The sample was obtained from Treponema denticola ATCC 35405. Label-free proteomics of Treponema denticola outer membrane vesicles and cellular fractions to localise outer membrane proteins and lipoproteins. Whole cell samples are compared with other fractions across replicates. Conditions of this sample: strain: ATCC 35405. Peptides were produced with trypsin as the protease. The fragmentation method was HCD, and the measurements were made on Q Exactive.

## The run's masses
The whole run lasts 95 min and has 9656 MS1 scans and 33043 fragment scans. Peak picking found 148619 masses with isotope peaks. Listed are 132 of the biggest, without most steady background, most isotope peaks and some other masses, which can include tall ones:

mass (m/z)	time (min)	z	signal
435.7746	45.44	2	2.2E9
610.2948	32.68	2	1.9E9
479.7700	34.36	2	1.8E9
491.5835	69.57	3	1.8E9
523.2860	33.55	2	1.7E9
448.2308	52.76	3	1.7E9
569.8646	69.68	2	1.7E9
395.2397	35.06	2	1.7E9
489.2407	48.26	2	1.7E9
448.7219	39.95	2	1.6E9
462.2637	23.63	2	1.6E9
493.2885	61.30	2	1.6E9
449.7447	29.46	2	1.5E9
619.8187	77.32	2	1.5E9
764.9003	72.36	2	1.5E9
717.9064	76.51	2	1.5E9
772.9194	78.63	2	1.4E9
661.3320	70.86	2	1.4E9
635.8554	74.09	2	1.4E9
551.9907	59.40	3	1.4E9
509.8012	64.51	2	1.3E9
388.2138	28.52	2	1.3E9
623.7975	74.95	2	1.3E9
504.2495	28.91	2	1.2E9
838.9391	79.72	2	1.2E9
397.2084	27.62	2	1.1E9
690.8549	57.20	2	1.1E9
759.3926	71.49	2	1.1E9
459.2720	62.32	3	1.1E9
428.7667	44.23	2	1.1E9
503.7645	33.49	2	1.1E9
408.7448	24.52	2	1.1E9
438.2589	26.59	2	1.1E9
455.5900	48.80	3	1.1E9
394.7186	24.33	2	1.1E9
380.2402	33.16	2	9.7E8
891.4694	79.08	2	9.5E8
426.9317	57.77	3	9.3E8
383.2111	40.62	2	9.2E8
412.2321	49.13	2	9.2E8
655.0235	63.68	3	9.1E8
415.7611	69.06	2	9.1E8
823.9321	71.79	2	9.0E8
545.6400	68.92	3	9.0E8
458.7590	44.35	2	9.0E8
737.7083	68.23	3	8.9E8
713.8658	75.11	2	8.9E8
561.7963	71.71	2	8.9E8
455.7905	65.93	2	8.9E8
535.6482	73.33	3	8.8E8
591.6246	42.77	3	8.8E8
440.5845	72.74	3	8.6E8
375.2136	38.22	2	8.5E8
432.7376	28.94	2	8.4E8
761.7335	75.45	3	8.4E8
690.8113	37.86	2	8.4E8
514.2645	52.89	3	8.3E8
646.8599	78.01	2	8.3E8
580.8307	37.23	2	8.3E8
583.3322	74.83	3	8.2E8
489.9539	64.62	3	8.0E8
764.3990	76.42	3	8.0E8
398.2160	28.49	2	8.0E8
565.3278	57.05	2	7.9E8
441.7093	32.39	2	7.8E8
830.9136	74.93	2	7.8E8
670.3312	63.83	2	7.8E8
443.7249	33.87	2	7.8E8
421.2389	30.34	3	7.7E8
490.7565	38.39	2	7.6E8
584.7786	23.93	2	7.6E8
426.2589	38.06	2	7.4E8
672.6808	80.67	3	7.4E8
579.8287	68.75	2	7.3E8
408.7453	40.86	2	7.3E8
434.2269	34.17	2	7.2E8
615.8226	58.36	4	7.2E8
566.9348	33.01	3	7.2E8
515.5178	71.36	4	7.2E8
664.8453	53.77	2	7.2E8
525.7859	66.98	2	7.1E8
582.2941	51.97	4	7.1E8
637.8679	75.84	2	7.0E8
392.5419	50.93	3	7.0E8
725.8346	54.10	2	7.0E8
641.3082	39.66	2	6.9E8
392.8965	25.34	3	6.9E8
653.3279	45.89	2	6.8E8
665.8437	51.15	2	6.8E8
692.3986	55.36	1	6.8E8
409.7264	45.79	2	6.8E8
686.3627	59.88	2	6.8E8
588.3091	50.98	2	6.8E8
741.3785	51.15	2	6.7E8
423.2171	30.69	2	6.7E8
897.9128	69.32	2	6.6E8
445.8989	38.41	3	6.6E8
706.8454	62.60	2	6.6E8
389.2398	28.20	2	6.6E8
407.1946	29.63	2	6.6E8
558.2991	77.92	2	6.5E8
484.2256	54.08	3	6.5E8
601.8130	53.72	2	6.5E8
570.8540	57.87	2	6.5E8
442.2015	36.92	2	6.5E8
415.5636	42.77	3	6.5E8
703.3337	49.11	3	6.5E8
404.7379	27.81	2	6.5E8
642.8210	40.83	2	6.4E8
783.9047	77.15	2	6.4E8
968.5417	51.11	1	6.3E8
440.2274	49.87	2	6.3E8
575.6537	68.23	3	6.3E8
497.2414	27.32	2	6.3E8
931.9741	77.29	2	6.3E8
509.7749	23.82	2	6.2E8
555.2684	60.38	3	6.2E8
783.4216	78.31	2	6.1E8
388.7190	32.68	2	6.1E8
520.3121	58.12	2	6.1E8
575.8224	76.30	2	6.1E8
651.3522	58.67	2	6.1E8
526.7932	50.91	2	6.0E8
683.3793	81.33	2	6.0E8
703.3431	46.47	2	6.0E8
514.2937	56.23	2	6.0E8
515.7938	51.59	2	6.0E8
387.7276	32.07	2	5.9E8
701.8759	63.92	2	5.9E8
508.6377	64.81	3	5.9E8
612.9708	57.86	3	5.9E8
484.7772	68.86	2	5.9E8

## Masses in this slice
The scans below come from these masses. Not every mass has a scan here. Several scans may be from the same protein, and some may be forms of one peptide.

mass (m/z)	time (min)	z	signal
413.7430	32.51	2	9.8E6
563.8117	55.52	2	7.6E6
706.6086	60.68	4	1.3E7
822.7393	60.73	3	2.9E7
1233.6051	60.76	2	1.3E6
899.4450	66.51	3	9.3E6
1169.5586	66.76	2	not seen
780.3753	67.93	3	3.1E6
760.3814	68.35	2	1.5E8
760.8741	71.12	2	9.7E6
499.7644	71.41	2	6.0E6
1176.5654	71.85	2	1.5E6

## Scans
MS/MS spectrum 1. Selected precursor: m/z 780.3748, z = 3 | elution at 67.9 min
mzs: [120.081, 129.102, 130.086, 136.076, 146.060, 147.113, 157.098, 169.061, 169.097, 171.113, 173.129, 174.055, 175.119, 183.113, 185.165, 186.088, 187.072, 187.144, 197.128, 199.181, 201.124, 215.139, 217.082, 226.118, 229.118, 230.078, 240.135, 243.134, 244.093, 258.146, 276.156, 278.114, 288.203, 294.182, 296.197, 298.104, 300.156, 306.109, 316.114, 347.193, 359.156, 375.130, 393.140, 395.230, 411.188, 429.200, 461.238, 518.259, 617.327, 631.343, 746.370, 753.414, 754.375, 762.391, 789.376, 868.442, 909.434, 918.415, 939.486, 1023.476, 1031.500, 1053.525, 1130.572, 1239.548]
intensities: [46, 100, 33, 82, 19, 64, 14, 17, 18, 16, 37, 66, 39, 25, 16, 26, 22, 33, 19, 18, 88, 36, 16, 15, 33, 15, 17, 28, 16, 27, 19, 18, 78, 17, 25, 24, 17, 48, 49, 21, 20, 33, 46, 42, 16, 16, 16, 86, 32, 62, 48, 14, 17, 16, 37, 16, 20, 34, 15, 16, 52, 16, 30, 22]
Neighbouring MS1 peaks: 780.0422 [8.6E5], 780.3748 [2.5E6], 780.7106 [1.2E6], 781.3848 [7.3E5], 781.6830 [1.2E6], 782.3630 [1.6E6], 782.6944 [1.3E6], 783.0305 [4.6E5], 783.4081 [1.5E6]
Peptide call: VTIENASGVDITDNYDIGNAEK via the M+1 peak [99%]
From: Protease complex-associated polypeptide (prcA, F7ITJ4)
Fragment ions: 129.102 = y1-H2O | 130.086 = y1-NH3 | 136.076 = Y immonium | 147.113 = y1 | 173.129 = a2 | 183.113 = b2-H2O | 201.124 = b2 | 258.146 = y2-H2O | 276.156 = y2 | 296.197 = b3-H2O | 347.193 = y3 | 359.156 = SGVD internal | 393.140 = DNY internal | 461.238 = y4 | 518.259 = y5 | 631.343 = y6 | 746.370 = y7 | 754.375 = b8-H2O | 909.434 = y8 | 1023.476 = y9 | 1239.548 = y11

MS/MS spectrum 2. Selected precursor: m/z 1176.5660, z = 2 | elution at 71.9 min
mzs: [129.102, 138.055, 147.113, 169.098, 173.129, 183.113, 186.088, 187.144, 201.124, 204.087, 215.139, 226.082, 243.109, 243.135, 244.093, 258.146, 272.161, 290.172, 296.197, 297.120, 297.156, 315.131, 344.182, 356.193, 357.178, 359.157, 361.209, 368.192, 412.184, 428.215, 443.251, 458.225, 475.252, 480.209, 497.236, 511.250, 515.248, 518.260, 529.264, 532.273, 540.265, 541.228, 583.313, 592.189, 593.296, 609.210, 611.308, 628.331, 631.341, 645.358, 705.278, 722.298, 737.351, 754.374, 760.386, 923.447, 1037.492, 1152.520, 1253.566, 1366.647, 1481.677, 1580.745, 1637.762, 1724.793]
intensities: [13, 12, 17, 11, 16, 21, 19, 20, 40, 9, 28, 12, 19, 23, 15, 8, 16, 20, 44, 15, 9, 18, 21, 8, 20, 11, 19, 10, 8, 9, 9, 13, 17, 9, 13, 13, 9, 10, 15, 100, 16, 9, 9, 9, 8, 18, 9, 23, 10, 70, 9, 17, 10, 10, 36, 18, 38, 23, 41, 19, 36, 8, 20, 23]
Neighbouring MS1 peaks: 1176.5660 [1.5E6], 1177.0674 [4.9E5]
Peptide call: VTIENASGVDITDNYDIGNAE[Methyl]K [90%]
From: Protease complex-associated polypeptide (prcA, F7ITJ4)
Fragment ions: 129.102 = y1-H2O | 147.113 = y1 | 173.129 = a2 | 183.113 = b2-H2O | 186.088 = NA internal | 187.144 = TI-CO internal | 201.124 = b2 | 215.139 = TI internal | 226.082 = EN-H2O internal | 243.109 = GNA internal | 243.135 = IE internal | 244.093 = EN internal | 272.161 = y2-H2O | 290.172 = y2 | 296.197 = b3-H2O | 297.120 = ENA-H2O internal | 315.131 = ENA internal | 344.182 = y3-NH3 | 356.193 = IGNA internal | 357.178 = IEN internal | 359.157 = SGVD internal | 361.209 = y3 | 428.215 = IENA internal | 443.251 = b4 | 458.225 = y4-NH3 | 475.252 = y4 | 515.248 = y5-NH3 | 532.273 = y5 | 540.265 = b5-NH3 | 611.308 = b6-NH3 | 628.331 = b6 | 645.358 = y6 | 754.374 = b8-H2O | 760.386 = y7 | 923.447 = y8 | 1037.492 = y9 | 1152.520 = y10 | 1253.566 = y11 | 1366.647 = y12 | 1481.677 = y13 | 1580.745 = y14 | 1637.762 = y15 | 1724.793 = y16

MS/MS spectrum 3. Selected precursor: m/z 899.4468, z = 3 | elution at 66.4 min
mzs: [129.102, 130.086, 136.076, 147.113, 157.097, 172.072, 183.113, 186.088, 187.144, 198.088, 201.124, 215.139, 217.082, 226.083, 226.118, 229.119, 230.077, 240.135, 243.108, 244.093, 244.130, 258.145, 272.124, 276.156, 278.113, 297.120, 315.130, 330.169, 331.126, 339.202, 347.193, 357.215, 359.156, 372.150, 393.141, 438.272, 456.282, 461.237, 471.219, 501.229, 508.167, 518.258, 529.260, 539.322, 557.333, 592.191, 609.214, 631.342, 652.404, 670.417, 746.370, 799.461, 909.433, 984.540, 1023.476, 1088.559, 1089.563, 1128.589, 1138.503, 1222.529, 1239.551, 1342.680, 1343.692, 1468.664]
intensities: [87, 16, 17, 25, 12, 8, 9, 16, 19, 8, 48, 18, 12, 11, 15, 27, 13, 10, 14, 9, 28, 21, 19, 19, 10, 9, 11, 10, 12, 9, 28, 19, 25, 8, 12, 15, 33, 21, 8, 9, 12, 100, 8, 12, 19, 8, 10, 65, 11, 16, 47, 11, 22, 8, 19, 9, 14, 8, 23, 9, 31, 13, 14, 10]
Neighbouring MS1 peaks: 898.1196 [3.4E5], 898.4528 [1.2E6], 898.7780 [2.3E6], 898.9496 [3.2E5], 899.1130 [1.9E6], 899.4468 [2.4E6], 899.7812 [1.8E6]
Peptide call: IDKVTIENASGVDITDNYDIGNAEK via the M+2 peak [99%]
From: Protease complex-associated polypeptide (prcA, F7ITJ4)
Fragment ions: 129.102 = y1-H2O | 130.086 = y1-NH3 | 136.076 = Y immonium | 147.113 = y1 | 157.097 = GV internal | 172.072 = GN internal | 186.088 = NA internal | 187.144 = TI-CO internal | 201.124 = a2 | 215.139 = TI internal | 217.082 = TD internal | 226.083 = EN-H2O internal | 229.119 = b2 | 230.077 = DN internal | 243.108 = GNA internal | 244.093 = EN internal | 244.130 = DK internal | 258.145 = y2-H2O | 272.124 = GVD internal | 276.156 = y2 | 278.113 = NY internal | 297.120 = ENA-H2O internal | 315.130 = ENA internal | 330.169 = y3-NH3 | 331.126 = TDN internal | 339.202 = b3-H2O | 347.193 = y3 | 357.215 = b3 | 359.156 = SGVD internal | 372.150 = GNAE internal | 393.141 = DNY internal | 438.272 = b4-H2O | 456.282 = b4 | 461.237 = y4 | 501.229 = y5-NH3 | 508.167 = DNYD internal | 518.258 = y5 | 539.322 = b5-H2O | 557.333 = b5 | 631.342 = y6 | 652.404 = b6-H2O | 670.417 = b6 | 746.370 = y7 | 799.461 = b7 | 909.433 = y8 | 984.540 = b9 | 1023.476 = y9 | 1128.589 = b11 | 1138.503 = y10 | 1222.529 = y11-NH3 | 1239.551 = y11 | 1342.680 = b13 | 1343.692 = b13 isotope

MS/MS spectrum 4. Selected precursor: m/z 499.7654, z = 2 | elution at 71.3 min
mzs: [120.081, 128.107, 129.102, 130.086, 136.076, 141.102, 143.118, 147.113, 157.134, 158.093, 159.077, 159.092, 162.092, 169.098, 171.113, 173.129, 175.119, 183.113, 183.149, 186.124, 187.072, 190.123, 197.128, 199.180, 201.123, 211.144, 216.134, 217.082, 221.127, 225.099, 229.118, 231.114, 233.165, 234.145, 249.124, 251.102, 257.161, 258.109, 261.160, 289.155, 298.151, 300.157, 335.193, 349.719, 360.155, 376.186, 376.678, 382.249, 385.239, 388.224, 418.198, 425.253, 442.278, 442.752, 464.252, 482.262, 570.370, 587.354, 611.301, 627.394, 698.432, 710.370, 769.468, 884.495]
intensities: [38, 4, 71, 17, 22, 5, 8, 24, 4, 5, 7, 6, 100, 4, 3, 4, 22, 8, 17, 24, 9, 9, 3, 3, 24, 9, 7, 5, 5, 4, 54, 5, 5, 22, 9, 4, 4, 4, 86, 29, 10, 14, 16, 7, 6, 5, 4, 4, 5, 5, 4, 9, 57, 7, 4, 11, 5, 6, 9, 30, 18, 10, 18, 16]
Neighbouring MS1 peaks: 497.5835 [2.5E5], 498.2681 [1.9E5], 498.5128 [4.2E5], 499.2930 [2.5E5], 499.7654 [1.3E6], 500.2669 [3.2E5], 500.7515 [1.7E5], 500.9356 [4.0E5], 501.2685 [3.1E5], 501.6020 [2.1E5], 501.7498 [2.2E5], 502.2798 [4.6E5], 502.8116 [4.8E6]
Peptide call: [Delta:H(2)C(2)]-VYVEFTSK [90%]
From: Protease complex-associated polypeptide (prcA, F7ITJ4)
Fragment ions: 120.081 = F immonium | 129.102 = y1-H2O | 130.086 = y1-NH3 | 136.076 = Y immonium | 147.113 = y1 | 216.134 = y2-H2O | 234.145 = y2 | 261.160 = a2 | 289.155 = b2 | 335.193 = y3 | 376.186 = VEF internal | 388.224 = b3 | 464.252 = y4-H2O | 482.262 = y4 | 611.301 = y5 | 710.370 = y6

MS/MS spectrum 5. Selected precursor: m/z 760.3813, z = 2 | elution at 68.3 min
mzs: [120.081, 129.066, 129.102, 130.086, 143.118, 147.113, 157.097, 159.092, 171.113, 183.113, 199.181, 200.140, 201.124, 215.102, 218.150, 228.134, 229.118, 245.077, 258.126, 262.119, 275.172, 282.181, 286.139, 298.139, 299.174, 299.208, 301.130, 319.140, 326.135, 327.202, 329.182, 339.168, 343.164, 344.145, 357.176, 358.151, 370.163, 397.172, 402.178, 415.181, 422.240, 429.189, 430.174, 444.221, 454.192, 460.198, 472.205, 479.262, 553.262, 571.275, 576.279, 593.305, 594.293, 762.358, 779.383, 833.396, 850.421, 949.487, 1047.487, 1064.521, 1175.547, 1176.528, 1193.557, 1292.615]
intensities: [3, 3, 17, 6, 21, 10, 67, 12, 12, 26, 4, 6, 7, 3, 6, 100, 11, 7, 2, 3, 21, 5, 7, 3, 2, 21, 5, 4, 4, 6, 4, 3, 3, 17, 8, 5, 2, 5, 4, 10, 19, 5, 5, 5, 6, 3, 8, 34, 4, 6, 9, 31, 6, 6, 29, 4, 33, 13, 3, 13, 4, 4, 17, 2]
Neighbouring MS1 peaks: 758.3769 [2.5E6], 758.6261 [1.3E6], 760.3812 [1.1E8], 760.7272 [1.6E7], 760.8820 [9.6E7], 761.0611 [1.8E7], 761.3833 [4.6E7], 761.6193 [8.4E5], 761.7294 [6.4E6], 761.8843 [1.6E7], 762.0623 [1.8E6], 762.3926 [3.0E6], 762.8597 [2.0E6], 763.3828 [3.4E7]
Peptide call: VGAVEDVAWNGFGAK [99%]
From: Protease complex-associated polypeptide (prcA, F7ITJ4)
Fragment ions: 120.081 = F immonium | 129.066 = GA internal | 129.102 = a2 | 130.086 = y1-NH3 | 143.118 = AV-CO internal | 147.113 = y1 | 157.097 = b2 | 159.092 = W immonium | 171.113 = AV internal | 200.140 = a3 | 201.124 = y2-NH3 | 215.102 = DV internal | 218.150 = y2 | 228.134 = b3 | 229.118 = VE internal | 245.077 = ED internal | 258.126 = AW internal | 262.119 = GFG internal | 275.172 = y3 | 286.139 = DVA internal | 299.208 = a4 | 301.130 = WN internal | 319.140 = NGF internal | 326.135 = VED-H2O internal | 327.202 = b4 | 344.145 = VED internal | 357.176 = GAVE internal | 358.151 = WNG internal | 415.181 = AVED internal | 422.240 = y4 | 429.189 = AWNG internal | 479.262 = y5 | 553.262 = b6-H2O | 571.275 = b6 | 576.279 = y6-NH3 | 593.305 = y6 | 762.358 = y7-NH3 | 779.383 = y7 | 833.396 = y8-NH3 | 850.421 = y8 | 949.487 = y9 | 1047.487 = y10-NH3 | 1064.521 = y10 | 1175.547 = y11-H2O | 1176.528 = y11-NH3 | 1193.557 = y11

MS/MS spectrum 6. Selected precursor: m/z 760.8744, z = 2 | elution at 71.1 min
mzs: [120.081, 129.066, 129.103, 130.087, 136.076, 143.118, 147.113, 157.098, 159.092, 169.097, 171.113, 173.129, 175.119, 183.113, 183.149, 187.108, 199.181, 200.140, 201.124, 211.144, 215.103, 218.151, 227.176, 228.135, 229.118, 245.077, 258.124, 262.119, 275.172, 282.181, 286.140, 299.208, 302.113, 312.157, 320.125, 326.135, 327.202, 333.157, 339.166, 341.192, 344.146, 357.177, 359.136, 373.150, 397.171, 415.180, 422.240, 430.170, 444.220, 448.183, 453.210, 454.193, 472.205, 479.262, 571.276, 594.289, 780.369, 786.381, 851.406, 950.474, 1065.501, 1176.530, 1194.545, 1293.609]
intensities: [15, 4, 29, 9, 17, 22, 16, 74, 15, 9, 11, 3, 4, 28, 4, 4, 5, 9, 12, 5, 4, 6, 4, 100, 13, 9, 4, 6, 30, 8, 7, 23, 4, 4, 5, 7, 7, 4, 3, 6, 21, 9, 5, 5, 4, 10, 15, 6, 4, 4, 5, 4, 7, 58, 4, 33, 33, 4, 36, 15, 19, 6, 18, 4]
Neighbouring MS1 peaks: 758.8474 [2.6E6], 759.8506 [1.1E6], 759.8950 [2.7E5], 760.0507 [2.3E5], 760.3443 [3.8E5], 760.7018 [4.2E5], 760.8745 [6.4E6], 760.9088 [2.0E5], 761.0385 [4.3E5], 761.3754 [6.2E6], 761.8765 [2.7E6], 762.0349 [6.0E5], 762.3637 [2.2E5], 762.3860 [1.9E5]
Against scan 5, the neutral mass is about 0.99 Da heavier. Shared peaks include scan 5's b3, b4, b6, y1, y2, y3, y4 and y5. Moved by the same mass: scan 5's y6 to 594.289, y7 to 780.369, y8 to 851.406, y9 to 950.474, y10 to 1065.501.
Peptide call: VGAVEDVAWN[Deamidated]GFGAK [99%]
From: Protease complex-associated polypeptide (prcA, F7ITJ4)
Fragment ions: 120.081 = F immonium | 129.066 = GA internal | 129.103 = a2 | 130.087 = y1-NH3 | 143.118 = AV-CO internal | 147.113 = y1 | 157.098 = b2 | 159.092 = W immonium | 171.113 = AV internal | 187.108 = DV-CO internal | 200.140 = a3 | 201.124 = y2-NH3 | 215.103 = DV internal | 218.151 = y2 | 228.135 = b3 | 229.118 = VE internal | 245.077 = ED internal | 258.124 = AW internal | 262.119 = GFG internal | 275.172 = y3 | 286.140 = DVA internal | 299.208 = a4 | 302.113 = WN[Deamidated] internal | 320.125 = N[Deamidated]GF internal | 326.135 = VED-H2O internal | 327.202 = b4 | 333.157 = GFGA internal | 344.146 = VED internal | 357.177 = GAVE internal | 359.136 = WN[Deamidated]G internal | 373.150 = AWN[Deamidated] internal | 415.180 = AVED internal | 422.240 = y4 | 430.170 = AWN[Deamidated]G internal | 479.262 = y5 | 571.276 = b6 | 594.289 = y6 | 780.369 = y7 | 851.406 = y8 | 950.474 = y9 | 1065.501 = y10 | 1176.530 = y11-H2O | 1194.545 = y11 | 1293.609 = y12

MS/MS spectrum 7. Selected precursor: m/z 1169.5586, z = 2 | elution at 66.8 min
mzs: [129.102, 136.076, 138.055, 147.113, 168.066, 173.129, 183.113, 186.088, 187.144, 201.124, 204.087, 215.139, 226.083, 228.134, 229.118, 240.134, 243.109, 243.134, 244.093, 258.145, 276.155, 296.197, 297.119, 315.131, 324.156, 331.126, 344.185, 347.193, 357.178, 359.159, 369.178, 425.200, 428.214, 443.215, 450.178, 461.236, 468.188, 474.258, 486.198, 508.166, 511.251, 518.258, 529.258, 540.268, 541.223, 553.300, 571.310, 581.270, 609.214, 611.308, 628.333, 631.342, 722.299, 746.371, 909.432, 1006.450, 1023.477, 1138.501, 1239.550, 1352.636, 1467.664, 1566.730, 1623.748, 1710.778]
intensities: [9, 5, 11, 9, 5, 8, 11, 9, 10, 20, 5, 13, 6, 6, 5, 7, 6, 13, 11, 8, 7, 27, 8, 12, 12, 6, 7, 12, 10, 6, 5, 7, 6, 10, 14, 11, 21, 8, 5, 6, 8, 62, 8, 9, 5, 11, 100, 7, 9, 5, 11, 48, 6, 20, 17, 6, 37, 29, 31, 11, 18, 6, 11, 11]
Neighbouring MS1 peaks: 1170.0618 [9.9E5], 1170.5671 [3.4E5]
Compared with scan 2, the neutral mass is about 14.01 Da lighter. Recurring here: scan 2's b2, b6 and y1. Shifted by that mass: that scan's y2 to 276.155, y3 to 347.193, y4 to 461.236, y5 to 518.258, y6 to 631.342.
Peptide call: VTIENASGVDITDNYDIGNAEK [99%]
From: Protease complex-associated polypeptide (prcA, F7ITJ4)
Fragment ions: 129.102 = y1-H2O | 136.076 = Y immonium | 147.113 = y1 | 173.129 = a2 | 183.113 = b2-H2O | 186.088 = NA internal | 187.144 = TI-CO internal | 201.124 = b2 | 215.139 = TI internal | 226.083 = EN-H2O internal | 229.118 = DI internal | 243.109 = GNA internal | 243.134 = IE internal | 244.093 = EN internal | 258.145 = y2-H2O | 276.155 = y2 | 296.197 = b3-H2O | 297.119 = ENA-H2O internal | 315.131 = ENA internal | 331.126 = TDN internal | 344.185 = TIE internal | 347.193 = y3 | 357.178 = IEN internal | 359.159 = SGVD internal | 428.214 = IENA internal | 461.236 = y4 | 508.166 = DNYD internal | 518.258 = y5 | 540.268 = b5-NH3 | 611.308 = b6-NH3 | 628.333 = b6 | 631.342 = y6 | 746.371 = y7 | 909.432 = y8 | 1006.450 = y9-NH3 | 1023.477 = y9 | 1138.501 = y10 | 1239.550 = y11 | 1352.636 = y12 | 1467.664 = y13 | 1566.730 = y14 | 1623.748 = y15 | 1710.778 = y16

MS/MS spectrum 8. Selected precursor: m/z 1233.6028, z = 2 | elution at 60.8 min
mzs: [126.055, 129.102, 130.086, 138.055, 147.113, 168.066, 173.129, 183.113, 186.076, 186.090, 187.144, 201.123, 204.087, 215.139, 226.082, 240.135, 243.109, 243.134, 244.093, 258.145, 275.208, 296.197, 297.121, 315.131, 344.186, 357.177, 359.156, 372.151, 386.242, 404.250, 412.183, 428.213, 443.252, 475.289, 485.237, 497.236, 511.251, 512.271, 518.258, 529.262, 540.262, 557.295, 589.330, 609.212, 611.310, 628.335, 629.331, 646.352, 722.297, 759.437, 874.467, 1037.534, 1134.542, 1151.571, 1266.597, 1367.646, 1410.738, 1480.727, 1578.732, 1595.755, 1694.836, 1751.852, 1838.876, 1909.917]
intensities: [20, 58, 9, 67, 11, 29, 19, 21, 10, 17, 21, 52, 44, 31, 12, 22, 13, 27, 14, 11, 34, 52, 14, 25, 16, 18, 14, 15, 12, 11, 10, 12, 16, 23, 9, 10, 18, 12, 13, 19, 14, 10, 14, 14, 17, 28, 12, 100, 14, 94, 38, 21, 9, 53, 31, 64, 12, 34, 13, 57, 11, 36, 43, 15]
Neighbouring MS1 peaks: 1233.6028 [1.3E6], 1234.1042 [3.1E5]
Against scan 7, this peptide measures about 128.09 Da heavier. Recurring here: that scan's b2, b6 and y1. Shifted by that mass: that scan's y2 to 404.250 (y3 here), y3 to 475.289 (y4 here), y4 to 589.330 (y5 here), y5 to 646.352 (y6 here), y6 to 759.437 (y7 here).
Peptide call: VTIENASGVDITDNYDIGNAEKK [99%]
From: Protease complex-associated polypeptide (prcA, F7ITJ4)
Fragment ions: 129.102 = y1-H2O | 130.086 = y1-NH3 | 147.113 = y1 | 173.129 = a2 | 183.113 = b2-H2O | 187.144 = TI-CO internal | 201.123 = b2 | 215.139 = TI internal | 226.082 = EN-H2O internal | 240.135 = EK-H2O internal | 243.109 = GNA internal | 243.134 = IE internal | 244.093 = EN internal | 258.145 = EK internal | 275.208 = y2 | 296.197 = b3-H2O | 297.121 = ENA-H2O internal | 315.131 = ENA internal | 357.177 = IEN internal | 359.156 = SGVD internal | 372.151 = GNAE internal | 386.242 = y3-H2O | 404.250 = y3 | 428.213 = IENA internal | 443.252 = b4 | 475.289 = y4 | 540.262 = b5-NH3 | 557.295 = b5 | 589.330 = y5 | 611.310 = b6-NH3 | 628.335 = b6 | 629.331 = y6-NH3 | 646.352 = y6 | 759.437 = y7 | 874.467 = y8 | 1037.534 = y9 | 1134.542 = y10-NH3 | 1151.571 = y10 | 1266.597 = y11 | 1367.646 = y12 | 1480.727 = y13 | 1578.732 = y14-NH3 | 1595.755 = y14 | 1694.836 = y15 | 1751.852 = y16 | 1838.876 = y17 | 1909.917 = y18

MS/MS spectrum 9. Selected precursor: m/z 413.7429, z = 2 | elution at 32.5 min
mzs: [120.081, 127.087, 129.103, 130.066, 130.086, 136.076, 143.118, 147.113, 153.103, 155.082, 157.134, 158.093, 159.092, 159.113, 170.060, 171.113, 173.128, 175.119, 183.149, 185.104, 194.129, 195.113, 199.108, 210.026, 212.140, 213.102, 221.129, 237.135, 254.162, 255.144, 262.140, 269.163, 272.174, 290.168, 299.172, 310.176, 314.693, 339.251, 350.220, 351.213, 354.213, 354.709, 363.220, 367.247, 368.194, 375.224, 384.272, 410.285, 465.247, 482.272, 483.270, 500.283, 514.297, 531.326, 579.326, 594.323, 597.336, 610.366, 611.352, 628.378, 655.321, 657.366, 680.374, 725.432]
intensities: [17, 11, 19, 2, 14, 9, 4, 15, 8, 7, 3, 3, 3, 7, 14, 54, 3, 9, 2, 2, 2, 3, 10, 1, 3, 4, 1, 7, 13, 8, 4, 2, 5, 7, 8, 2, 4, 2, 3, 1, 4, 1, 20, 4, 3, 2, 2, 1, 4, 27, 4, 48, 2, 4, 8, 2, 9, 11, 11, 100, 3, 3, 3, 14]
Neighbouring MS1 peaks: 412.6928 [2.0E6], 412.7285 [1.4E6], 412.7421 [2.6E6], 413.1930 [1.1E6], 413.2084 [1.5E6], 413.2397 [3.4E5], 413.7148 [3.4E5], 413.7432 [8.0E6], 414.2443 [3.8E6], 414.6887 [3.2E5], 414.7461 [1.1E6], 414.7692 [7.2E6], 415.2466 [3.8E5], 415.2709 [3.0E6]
Peptide call: TPPRIDK [99%]
From: Protease complex-associated polypeptide (prcA, F7ITJ4)
Fragment ions: 129.103 = y1-H2O | 130.086 = y1-NH3 | 147.113 = y1 | 171.113 = a2 | 195.113 = PP internal | 199.108 = b2 | 254.162 = PR internal | 262.140 = y2 | 314.693 = y5^2 | 351.213 = PPR internal | 354.213 = y6-H2O^2 | 354.709 = y6-NH3^2 | 363.220 = y6^2 | 367.247 = PRI internal | 375.224 = y3 | 482.272 = PRID internal | 514.297 = y4-NH3 | 531.326 = y4 | 579.326 = PPRID internal | 610.366 = y5-H2O | 611.352 = y5-NH3 | 628.378 = y5 | 680.374 = b6 | 725.432 = y6

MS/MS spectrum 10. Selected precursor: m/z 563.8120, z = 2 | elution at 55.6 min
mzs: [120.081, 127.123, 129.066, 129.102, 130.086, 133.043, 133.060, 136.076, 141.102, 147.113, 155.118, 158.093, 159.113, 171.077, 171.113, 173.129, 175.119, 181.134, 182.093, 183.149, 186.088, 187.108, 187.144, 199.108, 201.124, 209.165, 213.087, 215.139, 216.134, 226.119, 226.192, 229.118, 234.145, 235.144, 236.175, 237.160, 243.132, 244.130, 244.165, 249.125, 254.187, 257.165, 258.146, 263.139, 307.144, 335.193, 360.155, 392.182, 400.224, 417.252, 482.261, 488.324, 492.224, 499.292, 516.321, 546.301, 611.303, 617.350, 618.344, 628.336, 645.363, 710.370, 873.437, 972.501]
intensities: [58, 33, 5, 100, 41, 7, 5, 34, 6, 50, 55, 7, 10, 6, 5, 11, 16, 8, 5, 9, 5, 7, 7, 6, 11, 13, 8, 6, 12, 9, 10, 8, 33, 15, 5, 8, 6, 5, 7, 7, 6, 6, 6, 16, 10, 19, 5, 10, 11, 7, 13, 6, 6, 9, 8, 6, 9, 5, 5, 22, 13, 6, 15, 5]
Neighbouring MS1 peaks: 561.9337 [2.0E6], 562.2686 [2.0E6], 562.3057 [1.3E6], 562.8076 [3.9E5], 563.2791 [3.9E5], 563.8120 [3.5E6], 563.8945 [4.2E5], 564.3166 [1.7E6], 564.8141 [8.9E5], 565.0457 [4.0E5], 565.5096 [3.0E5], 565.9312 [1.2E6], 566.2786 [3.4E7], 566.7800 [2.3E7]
Against scan 4, the neutral mass is about 128.09 Da heavier. The peaks in common include that scan's y1, y2, y3, y4, y5 and y6. Shifted by that mass: scan 4's b2 to 417.252 (b3 here), b3 to 516.321 (b4 here).
Peptide call: [Delta:H(2)C(2)]-KVYVEFTSK [90%]
From: Protease complex-associated polypeptide (prcA, F7ITJ4)
Fragment ions: 120.081 = F immonium | 127.123 = a1 | 129.102 = y1-H2O | 130.086 = y1-NH3 | 136.076 = Y immonium | 147.113 = y1 | 155.118 = b1 | 201.124 = VE-CO internal | 216.134 = y2-H2O | 226.192 = a2 | 229.118 = VE internal | 234.145 = y2 | 235.144 = VY-CO internal | 236.175 = b2-H2O | 237.160 = b2-NH3 | 249.125 = FT internal | 254.187 = b2 | 263.139 = VY internal | 335.193 = y3 | 392.182 = YVE internal | 400.224 = b3-NH3 | 417.252 = b3 | 482.261 = y4 | 488.324 = a4 | 499.292 = b4-NH3 | 516.321 = b4 | 611.303 = y5 | 628.336 = b5-NH3 | 645.363 = b5 | 710.370 = y6 | 873.437 = y7 | 972.501 = y8

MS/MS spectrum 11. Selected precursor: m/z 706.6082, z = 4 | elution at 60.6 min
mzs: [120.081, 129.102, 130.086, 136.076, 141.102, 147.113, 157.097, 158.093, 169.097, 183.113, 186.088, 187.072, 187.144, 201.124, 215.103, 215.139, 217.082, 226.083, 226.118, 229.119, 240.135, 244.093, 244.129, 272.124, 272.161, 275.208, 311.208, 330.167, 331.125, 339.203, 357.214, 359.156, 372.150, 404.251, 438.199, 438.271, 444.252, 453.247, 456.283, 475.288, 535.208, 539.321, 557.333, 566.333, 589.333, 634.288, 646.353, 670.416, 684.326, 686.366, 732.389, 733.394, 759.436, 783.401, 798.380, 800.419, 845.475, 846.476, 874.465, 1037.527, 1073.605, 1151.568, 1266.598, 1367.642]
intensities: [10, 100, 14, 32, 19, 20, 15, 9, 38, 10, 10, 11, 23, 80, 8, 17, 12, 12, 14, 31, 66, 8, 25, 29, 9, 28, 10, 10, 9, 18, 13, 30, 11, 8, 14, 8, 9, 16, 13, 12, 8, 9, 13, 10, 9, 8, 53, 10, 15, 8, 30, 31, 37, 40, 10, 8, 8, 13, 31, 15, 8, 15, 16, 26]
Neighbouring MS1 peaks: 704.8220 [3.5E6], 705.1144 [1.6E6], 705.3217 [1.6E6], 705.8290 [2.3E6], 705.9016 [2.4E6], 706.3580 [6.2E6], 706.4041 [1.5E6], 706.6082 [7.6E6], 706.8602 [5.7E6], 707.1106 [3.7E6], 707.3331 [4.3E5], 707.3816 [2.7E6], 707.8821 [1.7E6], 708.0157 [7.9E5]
Peptide call: IDKVTIENASGVDITDNYDIGNAEKK via the M+1 peak [98%]
From: Protease complex-associated polypeptide (prcA, F7ITJ4)
Fragment ions: 129.102 = y1-H2O | 130.086 = y1-NH3 | 136.076 = Y immonium | 147.113 = y1 | 157.097 = GV internal | 158.093 = NA-CO internal | 186.088 = NA internal | 187.144 = TI-CO internal | 201.124 = a2 | 215.103 = VD internal | 215.139 = TI internal | 217.082 = TD internal | 226.083 = EN-H2O internal | 229.119 = b2 | 244.093 = EN internal | 244.129 = DK internal | 272.124 = GVD internal | 275.208 = y2 | 330.167 = DIT internal | 331.125 = TDN internal | 339.203 = b3-H2O | 357.214 = b3 | 359.156 = SGVD internal | 372.150 = GNAE internal | 404.251 = y3 | 438.271 = b4-H2O | 456.283 = b4 | 475.288 = y4 | 539.321 = b5-H2O | 557.333 = b5 | 589.333 = y5 | 646.353 = y6 | 670.416 = b6 | 684.326 = y12^2 | 759.436 = y7 | 798.380 = y14^2 | 874.465 = y8 | 1037.527 = y9 | 1151.568 = y10 | 1266.598 = y11 | 1367.642 = y12

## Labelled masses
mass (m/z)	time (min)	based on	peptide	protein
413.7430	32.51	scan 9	TPPRIDK	prcA
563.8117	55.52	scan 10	[Delta:H(2)C(2)]-KVYVEFTSK	prcA
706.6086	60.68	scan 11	IDKVTIENASGVDITDNYDIGNAEKK via the M+1 peak	prcA
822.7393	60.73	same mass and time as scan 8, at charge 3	VTIENASGVDITDNYDIGNAEKK	prcA
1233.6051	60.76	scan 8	VTIENASGVDITDNYDIGNAEKK	prcA
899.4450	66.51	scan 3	IDKVTIENASGVDITDNYDIGNAEK via the M+2 peak	prcA
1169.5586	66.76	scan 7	VTIENASGVDITDNYDIGNAEK	prcA
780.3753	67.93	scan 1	VTIENASGVDITDNYDIGNAEK via the M+1 peak	prcA
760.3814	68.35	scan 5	VGAVEDVAWNGFGAK	prcA
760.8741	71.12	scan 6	VGAVEDVAWN[Deamidated]GFGAK	prcA
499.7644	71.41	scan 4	[Delta:H(2)C(2)]-VYVEFTSK	prcA
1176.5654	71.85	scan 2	VTIENASGVDITDNYDIGNAE[Methyl]K	prcA

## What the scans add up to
- Scans 1, 2, 3, 4, 5, 6, 7, 8, 9, 10 and 11: 8 peptides of Protease complex-associated polypeptide (prcA, F7ITJ4). These scans cover residues 144-196 of its 639 residues.